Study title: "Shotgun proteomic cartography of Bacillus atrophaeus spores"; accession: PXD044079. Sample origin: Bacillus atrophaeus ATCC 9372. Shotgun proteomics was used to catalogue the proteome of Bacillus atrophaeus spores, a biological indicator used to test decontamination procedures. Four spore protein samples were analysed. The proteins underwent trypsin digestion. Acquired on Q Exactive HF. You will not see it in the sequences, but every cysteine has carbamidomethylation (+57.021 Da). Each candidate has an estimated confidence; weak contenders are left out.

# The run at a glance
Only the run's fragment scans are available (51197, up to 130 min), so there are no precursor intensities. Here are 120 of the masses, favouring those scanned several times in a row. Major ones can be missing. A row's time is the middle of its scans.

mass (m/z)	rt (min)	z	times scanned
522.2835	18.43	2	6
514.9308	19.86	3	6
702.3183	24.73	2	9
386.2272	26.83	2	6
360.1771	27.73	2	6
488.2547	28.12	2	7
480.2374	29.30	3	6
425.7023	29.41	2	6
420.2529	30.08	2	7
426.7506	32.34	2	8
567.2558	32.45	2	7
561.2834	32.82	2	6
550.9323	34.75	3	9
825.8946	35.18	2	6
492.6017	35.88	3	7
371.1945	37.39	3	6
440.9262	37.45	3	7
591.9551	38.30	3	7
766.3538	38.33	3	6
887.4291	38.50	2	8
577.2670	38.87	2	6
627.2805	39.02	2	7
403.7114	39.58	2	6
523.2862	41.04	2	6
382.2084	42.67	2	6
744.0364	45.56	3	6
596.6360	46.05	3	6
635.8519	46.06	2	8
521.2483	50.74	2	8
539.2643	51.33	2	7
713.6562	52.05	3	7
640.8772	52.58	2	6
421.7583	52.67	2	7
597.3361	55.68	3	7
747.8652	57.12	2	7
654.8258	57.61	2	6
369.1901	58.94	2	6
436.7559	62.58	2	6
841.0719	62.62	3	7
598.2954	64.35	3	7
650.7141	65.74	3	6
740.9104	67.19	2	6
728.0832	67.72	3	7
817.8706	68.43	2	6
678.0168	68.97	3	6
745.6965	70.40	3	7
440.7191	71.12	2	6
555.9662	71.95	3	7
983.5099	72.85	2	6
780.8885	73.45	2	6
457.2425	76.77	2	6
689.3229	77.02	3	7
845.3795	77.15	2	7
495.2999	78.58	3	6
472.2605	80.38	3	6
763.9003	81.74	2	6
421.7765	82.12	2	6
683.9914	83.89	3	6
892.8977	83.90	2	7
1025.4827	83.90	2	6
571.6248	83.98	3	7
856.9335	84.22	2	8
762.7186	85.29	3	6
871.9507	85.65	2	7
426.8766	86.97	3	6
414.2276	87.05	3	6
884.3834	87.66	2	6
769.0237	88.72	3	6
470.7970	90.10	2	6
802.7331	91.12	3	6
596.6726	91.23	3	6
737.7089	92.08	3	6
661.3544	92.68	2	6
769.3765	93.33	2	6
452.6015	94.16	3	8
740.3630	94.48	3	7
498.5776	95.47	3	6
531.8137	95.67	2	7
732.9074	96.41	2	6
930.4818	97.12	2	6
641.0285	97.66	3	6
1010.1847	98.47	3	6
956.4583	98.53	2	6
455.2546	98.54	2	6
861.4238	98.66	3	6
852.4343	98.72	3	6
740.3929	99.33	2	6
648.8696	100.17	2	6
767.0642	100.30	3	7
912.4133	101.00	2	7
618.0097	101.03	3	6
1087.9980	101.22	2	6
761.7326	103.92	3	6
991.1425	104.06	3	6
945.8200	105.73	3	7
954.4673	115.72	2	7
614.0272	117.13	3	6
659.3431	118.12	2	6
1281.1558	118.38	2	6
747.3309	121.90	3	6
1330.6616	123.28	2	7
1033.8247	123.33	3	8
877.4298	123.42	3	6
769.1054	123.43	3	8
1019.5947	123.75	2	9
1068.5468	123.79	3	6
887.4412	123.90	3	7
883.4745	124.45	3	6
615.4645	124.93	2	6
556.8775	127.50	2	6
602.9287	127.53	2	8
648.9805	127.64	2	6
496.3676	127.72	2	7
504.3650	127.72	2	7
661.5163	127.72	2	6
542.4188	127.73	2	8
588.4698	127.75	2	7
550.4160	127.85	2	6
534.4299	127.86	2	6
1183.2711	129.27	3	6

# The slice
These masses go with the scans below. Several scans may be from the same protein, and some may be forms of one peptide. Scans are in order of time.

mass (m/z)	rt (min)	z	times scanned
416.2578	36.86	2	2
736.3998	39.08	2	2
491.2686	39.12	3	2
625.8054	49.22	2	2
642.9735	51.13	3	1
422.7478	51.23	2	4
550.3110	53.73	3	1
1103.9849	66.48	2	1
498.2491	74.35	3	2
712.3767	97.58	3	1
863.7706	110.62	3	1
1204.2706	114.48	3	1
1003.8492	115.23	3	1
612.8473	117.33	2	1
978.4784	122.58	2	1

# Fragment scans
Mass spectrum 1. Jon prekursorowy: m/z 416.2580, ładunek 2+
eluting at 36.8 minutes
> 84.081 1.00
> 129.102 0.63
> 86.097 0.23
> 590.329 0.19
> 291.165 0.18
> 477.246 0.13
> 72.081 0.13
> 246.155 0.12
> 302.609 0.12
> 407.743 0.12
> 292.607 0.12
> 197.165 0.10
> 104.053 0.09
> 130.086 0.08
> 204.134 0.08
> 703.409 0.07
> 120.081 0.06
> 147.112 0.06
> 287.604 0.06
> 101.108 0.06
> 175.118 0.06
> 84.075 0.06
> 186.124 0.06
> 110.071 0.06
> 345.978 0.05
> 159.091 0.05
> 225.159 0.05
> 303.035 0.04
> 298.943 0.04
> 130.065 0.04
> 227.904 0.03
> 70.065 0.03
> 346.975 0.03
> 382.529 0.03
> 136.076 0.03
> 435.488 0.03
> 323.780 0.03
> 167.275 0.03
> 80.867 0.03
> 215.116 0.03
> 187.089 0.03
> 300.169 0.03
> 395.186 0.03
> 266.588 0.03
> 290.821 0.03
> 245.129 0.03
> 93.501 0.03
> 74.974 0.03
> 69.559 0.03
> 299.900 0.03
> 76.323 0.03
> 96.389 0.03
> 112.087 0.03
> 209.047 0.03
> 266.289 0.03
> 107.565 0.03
Fragment matches: 84.081 (K-NH3 immonium), 86.097 (L/I immonium), 101.108 (a1), 129.102 (y1-H2O), 130.086 (y1-NH3), 147.112 (y1), 159.091 (W immonium), 186.124 (y2-H2O), 204.134 (y2), 225.159 (b2-NH3), 291.165 (y3), 407.743 (p-NH3++), 477.246 (y4), 590.329 (y5), 703.409 (y6)
Putative peptide: KLIWSGK
Estimated confidence: 99%
Other contenders: none close

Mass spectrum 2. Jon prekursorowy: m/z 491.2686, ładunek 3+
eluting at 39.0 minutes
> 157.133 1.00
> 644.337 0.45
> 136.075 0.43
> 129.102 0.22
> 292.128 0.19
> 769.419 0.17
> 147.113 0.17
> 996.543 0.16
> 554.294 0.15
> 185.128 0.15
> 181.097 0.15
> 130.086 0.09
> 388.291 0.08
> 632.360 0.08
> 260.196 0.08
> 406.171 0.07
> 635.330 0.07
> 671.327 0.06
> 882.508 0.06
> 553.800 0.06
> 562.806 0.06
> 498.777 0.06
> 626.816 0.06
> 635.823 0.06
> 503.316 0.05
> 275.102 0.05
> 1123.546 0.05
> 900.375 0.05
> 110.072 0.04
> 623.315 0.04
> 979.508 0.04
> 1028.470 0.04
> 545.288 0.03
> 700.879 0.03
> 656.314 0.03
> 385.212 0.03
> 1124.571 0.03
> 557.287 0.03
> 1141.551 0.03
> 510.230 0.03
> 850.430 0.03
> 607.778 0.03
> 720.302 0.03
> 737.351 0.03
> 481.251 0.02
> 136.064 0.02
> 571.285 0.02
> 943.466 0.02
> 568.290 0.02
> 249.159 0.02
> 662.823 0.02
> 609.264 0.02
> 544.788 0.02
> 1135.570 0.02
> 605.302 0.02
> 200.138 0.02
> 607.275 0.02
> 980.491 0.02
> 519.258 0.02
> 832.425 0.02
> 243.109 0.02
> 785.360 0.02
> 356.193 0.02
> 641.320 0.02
Fragment matches: 110.072 (H immonium), 129.102 (y1-H2O), 130.086 (y1-NH3), 136.075 (Y immonium), 147.113 (y1), 157.133 (a2), 185.128 (b2), 243.109 (internal-QN), 260.196 (y2), 292.128 (internal-YQ), 356.193 (internal-QNL), 385.212 (y6++), 388.291 (y3), 406.171 (internal-YQN), 498.777 (y8++), 503.316 (y4), 510.230 (internal-HEDK), 519.258 (internal-IYQN), 553.800 (y9-H2O++), 554.294 (y9-NH3++), 562.806 (y9++), 632.360 (y5), 635.330 (y10-H2O++), 635.823 (y10-NH3++), 644.337 (y10++), 700.879 (y11++), 769.419 (y6), 882.508 (y7), 996.543 (y8)
Putative peptide: AIYQNLHEDKLK
Estimated confidence: 99%
Other contenders: none close

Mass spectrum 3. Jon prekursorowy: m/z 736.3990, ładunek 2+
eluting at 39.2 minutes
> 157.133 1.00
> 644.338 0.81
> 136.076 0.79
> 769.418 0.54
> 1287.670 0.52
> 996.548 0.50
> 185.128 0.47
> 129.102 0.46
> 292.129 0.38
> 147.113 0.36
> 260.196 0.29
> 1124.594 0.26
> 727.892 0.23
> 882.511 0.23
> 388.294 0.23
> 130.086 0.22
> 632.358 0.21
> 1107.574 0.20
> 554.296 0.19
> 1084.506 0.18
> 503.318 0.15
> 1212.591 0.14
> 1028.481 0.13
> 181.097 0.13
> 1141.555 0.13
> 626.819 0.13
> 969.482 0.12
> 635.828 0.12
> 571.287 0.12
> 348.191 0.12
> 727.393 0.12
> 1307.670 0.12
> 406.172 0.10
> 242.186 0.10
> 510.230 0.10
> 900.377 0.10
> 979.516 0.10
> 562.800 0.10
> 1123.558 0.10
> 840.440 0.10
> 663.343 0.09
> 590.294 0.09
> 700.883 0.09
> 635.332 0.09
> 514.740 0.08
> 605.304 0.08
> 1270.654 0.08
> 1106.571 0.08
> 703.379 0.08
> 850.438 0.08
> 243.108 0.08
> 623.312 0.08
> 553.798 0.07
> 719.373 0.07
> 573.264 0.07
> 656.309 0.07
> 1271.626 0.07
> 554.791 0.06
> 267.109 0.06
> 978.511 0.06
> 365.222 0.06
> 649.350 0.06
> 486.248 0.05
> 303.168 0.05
Same neutral mass as scan 2, at another charge and at about the same time. Recurring here: that scan's y4, y5, y6, y7, y8, y9++, y10++ and y11++.
Fragment matches: 129.102 (y1-H2O), 130.086 (y1-NH3), 136.076 (Y immonium), 147.113 (y1), 157.133 (a2), 185.128 (b2), 242.186 (y2-H2O), 243.108 (internal-QN), 260.196 (y2), 267.109 (internal-HE), 292.129 (internal-YQ), 348.191 (b3), 388.294 (y3), 406.172 (internal-YQN), 503.318 (y4), 510.230 (internal-HEDK), 553.798 (y9-H2O++), 554.296 (y9-NH3++), 562.800 (y9++), 573.264 (b5-NH3), 590.294 (b5), 632.358 (y5), 635.332 (y10-H2O++), 635.828 (y10-NH3++), 644.338 (y10++), 663.343 (b11++), 700.883 (y11++), 703.379 (b6), 727.393 (p-H2O++), 727.892 (p-NH3++), 769.418 (y6), 840.440 (b7), 882.511 (y7), 969.482 (b8), 979.516 (y8-NH3), 996.548 (y8), 1084.506 (b9), 1107.574 (y9-NH3), 1124.594 (y9), 1212.591 (b10), 1270.654 (y10-NH3), 1287.670 (y10), 1307.670 (b11-H2O)
Putative peptide: AIYQNLHEDKLK
Estimated confidence: 99%
Other contenders: none close

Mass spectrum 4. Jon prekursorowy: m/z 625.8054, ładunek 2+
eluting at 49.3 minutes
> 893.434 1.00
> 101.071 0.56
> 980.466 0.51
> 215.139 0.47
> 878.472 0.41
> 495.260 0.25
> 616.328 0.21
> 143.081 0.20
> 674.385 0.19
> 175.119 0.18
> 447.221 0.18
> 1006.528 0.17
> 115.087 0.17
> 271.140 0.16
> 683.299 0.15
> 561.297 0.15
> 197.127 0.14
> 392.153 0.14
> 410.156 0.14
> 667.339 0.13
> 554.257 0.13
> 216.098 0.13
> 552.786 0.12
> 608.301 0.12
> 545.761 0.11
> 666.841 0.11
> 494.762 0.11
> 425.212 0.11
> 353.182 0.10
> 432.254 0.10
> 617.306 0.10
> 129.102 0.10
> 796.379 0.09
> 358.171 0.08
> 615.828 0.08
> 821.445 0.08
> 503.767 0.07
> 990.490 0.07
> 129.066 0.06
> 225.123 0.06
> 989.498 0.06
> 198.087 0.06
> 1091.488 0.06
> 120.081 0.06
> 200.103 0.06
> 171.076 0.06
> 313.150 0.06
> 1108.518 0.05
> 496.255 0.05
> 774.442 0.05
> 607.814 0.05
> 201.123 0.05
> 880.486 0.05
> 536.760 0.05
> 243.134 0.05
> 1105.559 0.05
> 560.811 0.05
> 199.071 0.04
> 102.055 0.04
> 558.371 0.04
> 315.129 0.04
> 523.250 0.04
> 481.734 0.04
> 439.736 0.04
Fragment matches: 101.071 (Q immonium), 102.055 (E immonium), 115.087 (a2), 143.081 (b2), 175.119 (y1), 271.140 (b3), 313.150 (internal-QSP), 358.171 (b4), 425.212 (y3), 447.221 (y7++), 481.734 (y8-H2O++), 545.761 (y9-H2O++), 554.257 (y4), 683.299 (y5), 796.379 (y6), 893.434 (y7), 980.466 (y8), 1091.488 (y9-NH3), 1108.518 (y9)
Putative peptide: AAQSPLEESYR
Estimated confidence: 99%
Other contenders: none close

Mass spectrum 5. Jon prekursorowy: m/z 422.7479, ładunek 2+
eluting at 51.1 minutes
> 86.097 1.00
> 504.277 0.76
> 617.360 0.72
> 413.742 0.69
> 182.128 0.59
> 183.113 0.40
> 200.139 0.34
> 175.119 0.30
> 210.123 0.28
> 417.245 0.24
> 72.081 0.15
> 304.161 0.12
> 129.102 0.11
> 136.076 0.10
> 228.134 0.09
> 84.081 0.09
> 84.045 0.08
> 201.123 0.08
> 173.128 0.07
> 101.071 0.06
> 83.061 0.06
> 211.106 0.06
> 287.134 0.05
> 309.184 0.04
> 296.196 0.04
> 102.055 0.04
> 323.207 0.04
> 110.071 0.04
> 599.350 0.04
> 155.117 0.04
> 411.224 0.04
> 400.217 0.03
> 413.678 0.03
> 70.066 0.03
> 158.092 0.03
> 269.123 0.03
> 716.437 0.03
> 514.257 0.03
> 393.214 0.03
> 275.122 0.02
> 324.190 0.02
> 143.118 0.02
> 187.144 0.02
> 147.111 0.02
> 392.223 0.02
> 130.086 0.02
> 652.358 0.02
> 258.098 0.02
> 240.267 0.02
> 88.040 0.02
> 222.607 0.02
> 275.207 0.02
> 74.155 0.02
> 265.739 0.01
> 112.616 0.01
Fragment matches: 72.081 (V immonium), 84.045 (E-H2O immonium), 86.097 (L/I immonium), 101.071 (a1), 102.055 (E immonium), 158.092 (y1-NH3), 173.128 (internal-LS-CO), 175.119 (y1), 183.113 (internal-LS-H2O), 200.139 (a2), 201.123 (internal-LS), 210.123 (b2-H2O), 211.106 (b2-NH3), 228.134 (b2), 287.134 (y2-NH3), 304.161 (y2), 309.184 (y5++), 323.207 (b3-H2O), 324.190 (b3-NH3), 400.217 (y3-NH3), 411.224 (b4-NH3), 413.742 (p-H2O++), 417.245 (y3), 504.277 (y4), 599.350 (y5-H2O), 617.360 (y5)
Putative peptide: QVLSLER
Estimated confidence: 99%
Other contenders: none close

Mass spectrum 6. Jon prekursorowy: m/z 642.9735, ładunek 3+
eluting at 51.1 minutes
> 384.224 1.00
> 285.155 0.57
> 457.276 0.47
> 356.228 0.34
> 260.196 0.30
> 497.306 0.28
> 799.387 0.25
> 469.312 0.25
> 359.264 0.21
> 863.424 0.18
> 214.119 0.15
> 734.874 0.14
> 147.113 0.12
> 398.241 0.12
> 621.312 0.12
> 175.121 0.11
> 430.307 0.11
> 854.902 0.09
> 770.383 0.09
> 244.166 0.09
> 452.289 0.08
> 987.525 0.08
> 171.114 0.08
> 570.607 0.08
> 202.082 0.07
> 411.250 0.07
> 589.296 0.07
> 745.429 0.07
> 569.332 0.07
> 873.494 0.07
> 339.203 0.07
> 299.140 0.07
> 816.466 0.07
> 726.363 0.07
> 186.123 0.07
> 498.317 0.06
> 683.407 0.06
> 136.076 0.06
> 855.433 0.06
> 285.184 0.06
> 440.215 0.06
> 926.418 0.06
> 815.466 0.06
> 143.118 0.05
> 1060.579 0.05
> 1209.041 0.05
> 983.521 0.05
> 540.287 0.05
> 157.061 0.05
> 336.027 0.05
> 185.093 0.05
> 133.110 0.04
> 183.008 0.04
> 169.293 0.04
Fragment matches: 175.121 (y1), 202.082 (b2), 411.250 (y3), 540.287 (y4), 621.312 (y9++), 726.363 (y11-NH3++), 734.874 (y11++), 770.383 (y6), 799.387 (y12++), 854.902 (y13-NH3++), 863.424 (y13++)
Putative peptide: SNQEQVREWTEEHVR
Estimated confidence: 99%
Other contenders: none close
Probably mixed in: AVENGASAIVAER (2+, m/z 643.84): 171.114 (b2), 745.429 (y7), 816.466 (y8), 983.521 (b11), 987.525 (y10)

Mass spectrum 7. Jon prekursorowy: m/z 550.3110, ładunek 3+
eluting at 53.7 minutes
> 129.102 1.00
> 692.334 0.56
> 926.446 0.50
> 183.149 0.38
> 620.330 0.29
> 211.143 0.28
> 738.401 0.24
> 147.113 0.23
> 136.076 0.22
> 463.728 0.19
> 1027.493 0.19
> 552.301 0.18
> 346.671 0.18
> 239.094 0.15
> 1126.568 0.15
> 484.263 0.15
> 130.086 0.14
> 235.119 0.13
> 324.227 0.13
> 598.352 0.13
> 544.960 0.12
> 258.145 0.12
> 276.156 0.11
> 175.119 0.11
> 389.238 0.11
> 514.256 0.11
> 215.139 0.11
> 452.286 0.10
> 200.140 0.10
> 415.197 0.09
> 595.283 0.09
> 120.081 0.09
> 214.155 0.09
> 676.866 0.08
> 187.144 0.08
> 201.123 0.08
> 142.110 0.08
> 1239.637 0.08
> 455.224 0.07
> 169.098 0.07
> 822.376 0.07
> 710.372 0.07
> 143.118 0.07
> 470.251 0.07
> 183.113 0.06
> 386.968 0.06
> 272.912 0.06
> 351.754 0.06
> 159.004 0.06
Fragment matches: 120.081 (F immonium), 175.119 (y1), 183.113 (b2-NH3), 200.140 (b2), 324.227 (internal-PII), 346.671 (y6++), 415.197 (y7++), 463.728 (y8++), 514.256 (y9++), 595.283 (y5), 620.330 (y11++), 676.866 (y12++), 692.334 (y6), 926.446 (y8), 1027.493 (y9), 1126.568 (y10), 1239.637 (y11)
Putative peptide: KAPIIVTPHPGEFSR
Estimated confidence: 99%
Other contenders: none close
Probably mixed in: QIKVEEGQSVYIEK (3+, m/z 550.63): 147.113 (y1), 276.156 (y2), 389.238 (y3), 552.301 (y4), 598.352 (b5), 738.401 (y6)

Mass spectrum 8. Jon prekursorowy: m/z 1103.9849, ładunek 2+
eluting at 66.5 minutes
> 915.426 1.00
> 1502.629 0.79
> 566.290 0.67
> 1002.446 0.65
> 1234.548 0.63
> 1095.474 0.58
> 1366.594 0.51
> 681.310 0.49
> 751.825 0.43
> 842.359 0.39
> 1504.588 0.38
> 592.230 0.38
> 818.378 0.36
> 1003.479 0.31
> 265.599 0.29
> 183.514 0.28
Fragment matches: 566.290 (y5), 592.230 (b7), 681.310 (y6), 751.825 (y13++), 818.378 (y7), 842.359 (b9), 915.426 (y8), 1002.446 (y9), 1095.474 (p-NH3++), 1234.548 (y11), 1502.629 (y13)
Putative peptide: GFSAGGDIHMMTSPHDSGQFK
Estimated confidence: 90%
Other contenders: none close

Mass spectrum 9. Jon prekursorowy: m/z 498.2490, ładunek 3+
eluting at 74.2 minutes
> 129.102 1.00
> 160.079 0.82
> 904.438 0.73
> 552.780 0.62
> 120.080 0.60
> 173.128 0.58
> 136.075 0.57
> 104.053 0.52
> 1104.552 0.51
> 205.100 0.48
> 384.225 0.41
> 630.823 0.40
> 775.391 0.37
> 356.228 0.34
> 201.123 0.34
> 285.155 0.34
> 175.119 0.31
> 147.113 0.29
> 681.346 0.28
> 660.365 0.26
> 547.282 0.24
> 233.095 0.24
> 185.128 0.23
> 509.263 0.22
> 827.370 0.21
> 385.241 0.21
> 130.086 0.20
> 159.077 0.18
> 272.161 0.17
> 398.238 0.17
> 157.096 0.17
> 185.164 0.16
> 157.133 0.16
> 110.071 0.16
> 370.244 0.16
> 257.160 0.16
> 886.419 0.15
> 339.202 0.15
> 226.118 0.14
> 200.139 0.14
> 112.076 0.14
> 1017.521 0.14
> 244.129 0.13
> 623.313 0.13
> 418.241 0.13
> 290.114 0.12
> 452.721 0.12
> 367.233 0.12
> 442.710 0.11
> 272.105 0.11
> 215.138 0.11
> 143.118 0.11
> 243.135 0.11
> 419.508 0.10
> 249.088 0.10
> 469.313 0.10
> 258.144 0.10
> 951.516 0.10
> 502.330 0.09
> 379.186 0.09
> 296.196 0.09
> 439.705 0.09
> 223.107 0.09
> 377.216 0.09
Fragment matches: 104.053 (M immonium), 175.119 (y1), 205.100 (a2), 226.118 (internal-GVS-H2O), 233.095 (b2), 244.129 (internal-GVS), 258.144 (internal-TGV), 272.105 (b3-H2O), 290.114 (b3), 418.241 (y3), 452.721 (y7++), 509.263 (y8++), 547.282 (y4), 552.780 (y9++), 630.823 (y11++), 660.365 (y5), 681.346 (y12++), 775.391 (y6), 886.419 (y7-H2O), 904.438 (y7), 1017.521 (y8), 1104.552 (y9)
Putative peptide: MTGVSIEDLEKDR
Estimated confidence: 99%
Other contenders: none close

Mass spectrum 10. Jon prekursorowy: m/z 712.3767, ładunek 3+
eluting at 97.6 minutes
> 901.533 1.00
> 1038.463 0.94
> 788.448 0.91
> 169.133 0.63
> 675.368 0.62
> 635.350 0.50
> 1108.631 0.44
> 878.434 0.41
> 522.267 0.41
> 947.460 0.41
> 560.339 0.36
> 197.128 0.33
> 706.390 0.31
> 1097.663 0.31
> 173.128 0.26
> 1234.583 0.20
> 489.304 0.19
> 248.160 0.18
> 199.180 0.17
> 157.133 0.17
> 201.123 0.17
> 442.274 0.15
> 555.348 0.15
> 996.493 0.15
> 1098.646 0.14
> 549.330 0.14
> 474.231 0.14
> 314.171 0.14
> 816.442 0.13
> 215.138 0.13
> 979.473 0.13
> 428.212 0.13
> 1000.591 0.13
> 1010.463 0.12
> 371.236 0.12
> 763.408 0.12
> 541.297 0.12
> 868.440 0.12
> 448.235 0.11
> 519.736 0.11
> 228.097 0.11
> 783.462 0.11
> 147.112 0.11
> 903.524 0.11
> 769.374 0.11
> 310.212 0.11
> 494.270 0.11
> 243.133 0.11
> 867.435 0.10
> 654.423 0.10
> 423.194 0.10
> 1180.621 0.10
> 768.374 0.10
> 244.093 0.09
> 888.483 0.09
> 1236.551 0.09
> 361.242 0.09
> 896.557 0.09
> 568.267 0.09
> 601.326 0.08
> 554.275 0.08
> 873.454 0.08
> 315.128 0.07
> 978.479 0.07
Fragment matches: 147.112 (y1), 169.133 (internal-PV-CO), 197.128 (internal-PV), 215.138 (internal-LT), 244.093 (internal-AGD), 248.160 (y2), 310.212 (internal-PVI), 315.128 (internal-DAGA), 361.242 (y3), 423.194 (b4), 489.304 (y5), 494.270 (a5), 519.736 (b10++), 522.267 (b5), 549.330 (y11++), 560.339 (y6), 568.267 (b11++), 635.350 (b6), 675.368 (y7), 706.390 (b7), 763.408 (b8), 788.448 (y8), 878.434 (b9), 901.533 (y9), 1010.463 (a10), 1038.463 (b10), 1097.663 (y11), 1234.583 (b12)
Putative peptide: AVDHVIAGDCPVILDAGALTK
Estimated confidence: 99%
Other contenders: none close
Probably mixed in: SLNPDLEVIAPVR (2+, m/z 711.90): 201.123 (b2), 371.236 (y3), 442.274 (y4), 769.374 (b7), 868.440 (b8), 896.557 (y8), 1108.631 (y10)

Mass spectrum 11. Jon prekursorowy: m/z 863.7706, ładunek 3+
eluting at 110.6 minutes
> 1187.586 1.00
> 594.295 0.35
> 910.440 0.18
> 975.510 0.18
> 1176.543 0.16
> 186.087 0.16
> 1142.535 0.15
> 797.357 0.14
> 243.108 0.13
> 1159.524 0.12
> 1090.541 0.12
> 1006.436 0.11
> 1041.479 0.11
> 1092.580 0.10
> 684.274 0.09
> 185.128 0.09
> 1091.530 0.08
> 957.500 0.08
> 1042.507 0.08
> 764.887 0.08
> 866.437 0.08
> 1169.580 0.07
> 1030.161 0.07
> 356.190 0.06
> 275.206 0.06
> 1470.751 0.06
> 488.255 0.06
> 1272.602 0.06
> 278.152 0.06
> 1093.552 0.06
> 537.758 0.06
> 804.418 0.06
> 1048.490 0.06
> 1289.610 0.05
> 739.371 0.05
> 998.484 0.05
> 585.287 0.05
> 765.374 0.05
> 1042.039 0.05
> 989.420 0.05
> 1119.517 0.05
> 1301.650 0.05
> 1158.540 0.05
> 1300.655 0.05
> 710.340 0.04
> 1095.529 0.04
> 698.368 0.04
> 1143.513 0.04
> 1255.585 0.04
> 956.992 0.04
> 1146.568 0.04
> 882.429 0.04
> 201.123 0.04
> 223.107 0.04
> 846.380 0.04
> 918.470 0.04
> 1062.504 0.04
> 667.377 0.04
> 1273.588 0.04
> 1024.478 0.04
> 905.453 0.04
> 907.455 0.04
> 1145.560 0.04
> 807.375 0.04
Fragment matches: 185.128 (internal-LA), 186.087 (b2), 243.108 (b3), 278.152 (y2), 356.190 (b4), 488.255 (y9++), 585.287 (y11-H2O++), 594.295 (y11++), 667.377 (y5), 698.368 (y13-H2O++), 918.470 (y8), 975.510 (y9), 989.420 (b10-NH3), 1006.436 (b10), 1090.541 (y10), 1091.530 (b22-NH3++), 1119.517 (b11), 1158.540 (b12-H2O), 1159.524 (b12-NH3), 1169.580 (y11-H2O), 1176.543 (b12), 1187.586 (y11), 1272.602 (b13-NH3), 1289.610 (b13), 1300.655 (y12), 1301.650 (y12 isotope), 1470.751 (y14)
Putative peptide: NAGLAM[Oxidation]NFNGIGLIPDGGGHYLLMK
Estimated confidence: 99%
Other contenders: none close

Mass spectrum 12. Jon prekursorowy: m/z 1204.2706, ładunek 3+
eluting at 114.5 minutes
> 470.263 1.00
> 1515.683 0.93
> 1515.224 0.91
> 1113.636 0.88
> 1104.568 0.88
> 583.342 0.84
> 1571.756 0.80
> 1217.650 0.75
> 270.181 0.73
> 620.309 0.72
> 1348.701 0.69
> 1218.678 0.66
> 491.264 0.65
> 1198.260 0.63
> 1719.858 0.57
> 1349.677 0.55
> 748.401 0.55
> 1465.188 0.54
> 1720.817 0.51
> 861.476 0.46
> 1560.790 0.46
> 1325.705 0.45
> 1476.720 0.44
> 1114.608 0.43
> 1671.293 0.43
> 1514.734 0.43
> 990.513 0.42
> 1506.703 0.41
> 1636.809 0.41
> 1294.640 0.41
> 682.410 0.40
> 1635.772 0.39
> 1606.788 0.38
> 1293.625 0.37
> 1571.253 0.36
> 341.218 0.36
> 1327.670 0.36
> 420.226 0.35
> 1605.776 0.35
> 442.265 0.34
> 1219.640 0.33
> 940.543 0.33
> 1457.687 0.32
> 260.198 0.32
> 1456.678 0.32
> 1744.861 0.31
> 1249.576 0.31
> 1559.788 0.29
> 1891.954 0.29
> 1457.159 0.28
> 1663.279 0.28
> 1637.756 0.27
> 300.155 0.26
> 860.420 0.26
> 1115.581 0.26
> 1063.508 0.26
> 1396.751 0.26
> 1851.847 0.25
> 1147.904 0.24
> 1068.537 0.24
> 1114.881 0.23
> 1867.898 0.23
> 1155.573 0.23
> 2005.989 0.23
Fragment matches: 260.198 (y2), 270.181 (b3), 300.155 (internal-VAE), 341.218 (b4), 420.226 (y3), 442.265 (a5), 470.263 (b5), 491.264 (y4), 583.342 (b6), 620.309 (y5), 682.410 (b7), 748.401 (y6), 860.420 (y14++), 861.476 (y7), 990.513 (y8), 1104.568 (y9), 1113.636 (b10), 1198.260 (p-H2O+++), 1217.650 (y10), 1249.576 (y21++), 1325.705 (b12), 1348.701 (y11), 1396.751 (b13), 1456.678 (y24-NH3++), 1465.188 (y24++), 1514.734 (y25++), 1515.224 (y25++ isotope), 1560.790 (b27++), 1571.253 (y26++), 1571.756 (y26++ isotope), 1605.776 (y13), 1606.788 (y13 isotope), 1635.772 (y27++), 1671.293 (y28++), 1719.858 (y14), 1891.954 (b17), 2005.989 (b18)
Putative peptide: GLVAEIVFQRPDAYNAFNEQMLNELKEACIK
Estimated confidence: 99%
Other contenders: none close

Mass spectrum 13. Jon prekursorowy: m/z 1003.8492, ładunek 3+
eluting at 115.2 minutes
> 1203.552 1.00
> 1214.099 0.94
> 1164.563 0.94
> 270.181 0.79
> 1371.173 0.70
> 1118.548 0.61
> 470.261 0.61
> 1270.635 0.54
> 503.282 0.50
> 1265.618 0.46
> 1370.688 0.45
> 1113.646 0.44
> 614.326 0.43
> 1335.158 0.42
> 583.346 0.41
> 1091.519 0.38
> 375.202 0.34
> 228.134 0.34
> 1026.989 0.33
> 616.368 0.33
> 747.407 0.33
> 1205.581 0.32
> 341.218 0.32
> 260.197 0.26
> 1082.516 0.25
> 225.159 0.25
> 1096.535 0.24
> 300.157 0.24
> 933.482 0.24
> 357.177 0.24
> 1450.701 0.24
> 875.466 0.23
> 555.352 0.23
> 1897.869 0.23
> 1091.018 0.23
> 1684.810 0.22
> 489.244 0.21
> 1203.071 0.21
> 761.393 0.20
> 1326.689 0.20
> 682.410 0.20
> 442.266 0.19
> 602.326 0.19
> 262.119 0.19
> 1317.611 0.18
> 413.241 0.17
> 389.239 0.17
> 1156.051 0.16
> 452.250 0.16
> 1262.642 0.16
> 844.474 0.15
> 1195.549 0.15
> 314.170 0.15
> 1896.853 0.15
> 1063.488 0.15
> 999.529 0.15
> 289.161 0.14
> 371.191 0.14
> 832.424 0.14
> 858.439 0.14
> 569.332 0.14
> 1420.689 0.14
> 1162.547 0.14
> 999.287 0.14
Against scan 12, this peptide measures about 601.26 Da lighter. Recurring here: scan 12's b3, b4, b5, b6, b7, b10 and y2. Shifted by that mass, divided by the ion's charge: that scan's y8 to 389.239 (y3 here), y24++ to 1164.563 (y19++ here), y25++ to 1214.099 (y20++ here), y26++ to 1270.635 (y21++ here), y27++ to 1335.158 (y22++ here).
Fragment matches: 228.134 (internal-LN), 260.197 (y2), 262.119 (internal-FN), 270.181 (b3), 300.157 (internal-VAE), 314.170 (internal-AEI), 341.218 (b4), 357.177 (internal-LNE), 375.202 (internal-VFQ), 389.239 (y3), 413.241 (internal-LVAE), 442.266 (a5), 452.250 (b5-H2O), 470.261 (b5), 503.282 (y4), 555.352 (a6), 583.346 (b6), 616.368 (y5), 682.410 (b7), 747.407 (y6), 858.439 (y7-NH3), 875.466 (y7), 1026.989 (y17++), 1082.516 (y18-NH3++), 1091.018 (y18++), 1091.519 (y18++ isotope), 1113.646 (b10), 1118.548 (y9), 1156.051 (y19-NH3++), 1164.563 (y19++), 1205.581 (y20-NH3++), 1214.099 (y20++), 1265.618 (y10), 1270.635 (y21++), 1335.158 (y22++), 1370.688 (y23++), 1450.701 (y12), 1684.810 (y14)
Putative peptide: GLVAEIVFQRPDAYNAFNEQMLNELK
Estimated confidence: 90%
Other contenders: none close

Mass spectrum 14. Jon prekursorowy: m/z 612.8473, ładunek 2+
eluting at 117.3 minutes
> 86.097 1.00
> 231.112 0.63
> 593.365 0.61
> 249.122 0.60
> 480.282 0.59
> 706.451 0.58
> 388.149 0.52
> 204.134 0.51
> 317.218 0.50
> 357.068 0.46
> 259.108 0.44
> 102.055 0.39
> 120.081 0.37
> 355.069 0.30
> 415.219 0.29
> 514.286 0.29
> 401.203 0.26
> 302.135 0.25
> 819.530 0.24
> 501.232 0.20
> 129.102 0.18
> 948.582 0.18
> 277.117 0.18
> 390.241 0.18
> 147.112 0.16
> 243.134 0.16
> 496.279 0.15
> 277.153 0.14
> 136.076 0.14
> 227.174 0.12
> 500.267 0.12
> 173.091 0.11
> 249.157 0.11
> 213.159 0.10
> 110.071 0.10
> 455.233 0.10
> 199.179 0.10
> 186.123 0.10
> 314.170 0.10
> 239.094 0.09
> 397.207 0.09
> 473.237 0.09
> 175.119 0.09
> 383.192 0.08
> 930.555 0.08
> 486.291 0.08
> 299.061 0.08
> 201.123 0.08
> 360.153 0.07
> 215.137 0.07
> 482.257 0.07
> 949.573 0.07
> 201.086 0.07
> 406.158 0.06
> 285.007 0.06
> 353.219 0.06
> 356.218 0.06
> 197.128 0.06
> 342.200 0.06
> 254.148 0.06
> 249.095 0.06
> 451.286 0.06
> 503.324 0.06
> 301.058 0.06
Fragment matches: 86.097 (L/I immonium), 102.055 (a1), 120.081 (F immonium), 129.102 (y1-H2O), 136.076 (Y immonium), 147.112 (y1), 186.123 (y2-H2O), 199.179 (internal-LL-CO), 204.134 (y2), 215.137 (internal-EL-CO), 227.174 (internal-LL), 243.134 (internal-EL), 249.122 (a2), 249.157 (internal-LY-CO), 259.108 (b2-H2O), 277.117 (b2), 277.153 (internal-LY), 317.218 (y3), 356.218 (internal-ELL), 388.149 (b3-H2O), 390.241 (internal-LLY), 406.158 (b3), 480.282 (y4), 501.232 (b4-H2O), 503.324 (internal-LLLY), 593.365 (y5), 706.451 (y6), 819.530 (y7), 930.555 (y8-H2O), 948.582 (y8)
Putative peptide: EFELLLYLGK
Estimated confidence: 99%
Other contenders: none close

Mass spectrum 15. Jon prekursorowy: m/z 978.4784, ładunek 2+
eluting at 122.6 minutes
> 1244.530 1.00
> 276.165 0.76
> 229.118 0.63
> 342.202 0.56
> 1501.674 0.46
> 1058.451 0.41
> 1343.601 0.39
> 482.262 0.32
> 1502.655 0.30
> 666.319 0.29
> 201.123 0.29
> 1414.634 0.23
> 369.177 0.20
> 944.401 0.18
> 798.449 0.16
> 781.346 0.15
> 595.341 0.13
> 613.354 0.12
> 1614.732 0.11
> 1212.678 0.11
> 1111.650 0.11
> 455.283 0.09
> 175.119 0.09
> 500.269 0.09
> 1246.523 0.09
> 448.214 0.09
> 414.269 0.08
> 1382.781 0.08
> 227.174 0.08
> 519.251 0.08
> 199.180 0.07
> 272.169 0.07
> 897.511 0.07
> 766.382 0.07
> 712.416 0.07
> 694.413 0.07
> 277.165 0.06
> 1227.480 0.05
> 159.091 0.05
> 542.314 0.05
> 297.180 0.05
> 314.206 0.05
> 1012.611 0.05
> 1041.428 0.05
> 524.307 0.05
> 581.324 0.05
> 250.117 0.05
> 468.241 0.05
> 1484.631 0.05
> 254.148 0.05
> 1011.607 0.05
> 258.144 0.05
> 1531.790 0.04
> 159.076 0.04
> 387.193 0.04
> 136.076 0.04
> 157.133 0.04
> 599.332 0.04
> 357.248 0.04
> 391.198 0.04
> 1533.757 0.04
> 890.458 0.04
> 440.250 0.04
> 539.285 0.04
Fragment matches: 136.076 (Y immonium), 159.076 (internal-SA), 159.091 (W immonium), 175.119 (y1), 199.180 (internal-LL-CO), 201.123 (a2), 227.174 (internal-LL), 229.118 (b2), 258.144 (internal-SAV), 276.165 (y2), 314.206 (a3), 342.202 (b3), 448.214 (y4), 455.283 (b4), 519.251 (y5), 524.307 (b5-H2O), 542.314 (b5), 595.341 (b6-H2O), 613.354 (b6), 666.319 (y6), 694.413 (b7-H2O), 712.416 (b7), 781.346 (y7), 944.401 (y8), 1041.428 (y9-NH3), 1058.451 (y9), 1244.530 (y10), 1343.601 (y11), 1414.634 (y12), 1484.631 (y13-NH3), 1501.674 (y13)
Putative peptide: DLLLSAVWNYDFAGDTR
Estimated confidence: 99%
Other contenders: none close

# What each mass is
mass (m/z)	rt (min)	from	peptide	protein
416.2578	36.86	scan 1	KLIWSGK	Enoyl-CoA hydratase (A0ABM5LUZ2)
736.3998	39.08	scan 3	AIYQNLHEDKLK	Enoyl-CoA hydratase (A0ABM5LUZ2)
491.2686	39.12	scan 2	AIYQNLHEDKLK	Enoyl-CoA hydratase (A0ABM5LUZ2)
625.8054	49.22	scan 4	AAQSPLEESYR	nnrD
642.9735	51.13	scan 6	SNQEQVREWTEEHVR	nnrD
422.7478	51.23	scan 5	QVLSLER	Enoyl-CoA hydratase (A0ABM5LUZ2)
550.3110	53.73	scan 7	KAPIIVTPHPGEFSR	nnrD
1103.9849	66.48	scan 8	GFSAGGDIHMMTSPHDSGQFK	Enoyl-CoA hydratase (A0ABM5LUZ2)
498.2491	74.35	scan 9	MTGVSIEDLEKDR	nnrD
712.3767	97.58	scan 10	AVDHVIAGDCPVILDAGALTK	nnrD
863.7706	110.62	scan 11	NAGLAM[Oxidation]NFNGIGLIPDGGGHYLLMK	Enoyl-CoA hydratase (A0ABM5LUZ2)
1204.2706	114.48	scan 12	GLVAEIVFQRPDAYNAFNEQMLNELKEACIK	Enoyl-CoA hydratase (A0ABM5LUZ2)
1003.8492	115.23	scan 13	GLVAEIVFQRPDAYNAFNEQMLNELK	Enoyl-CoA hydratase (A0ABM5LUZ2)
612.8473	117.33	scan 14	EFELLLYLGK	Two-component response regulator (A0ABM5LZW8)
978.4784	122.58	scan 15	DLLLSAVWNYDFAGDTR	Two-component response regulator (A0ABM5LZW8)

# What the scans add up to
- Scans 1, 2, 3, 5, 8, 11, 12 and 13: 7 peptides of Enoyl-CoA hydratase (BATR1942_02560, A0ABM5LUZ2). These scans cover residues 10-40, 57-77, 124-148, 157-163 and 208-226 of its 255 residues.
- Scans 4, 6, 7, 9 and 10: 5 peptides of ADP-dependent (S)-NAD(P)H-hydrate dehydratase (nnrD, A0ABM5M2P8). These scans cover residues 2-16, 91-101, 118-138 and 145-172 of its 280 residues.
- Scans 14 and 15: 2 peptides of Two-component response regulator (BATR1942_12340, A0ABM5LZW8). These scans cover residues 166-175 and 184-200 of its 240 residues.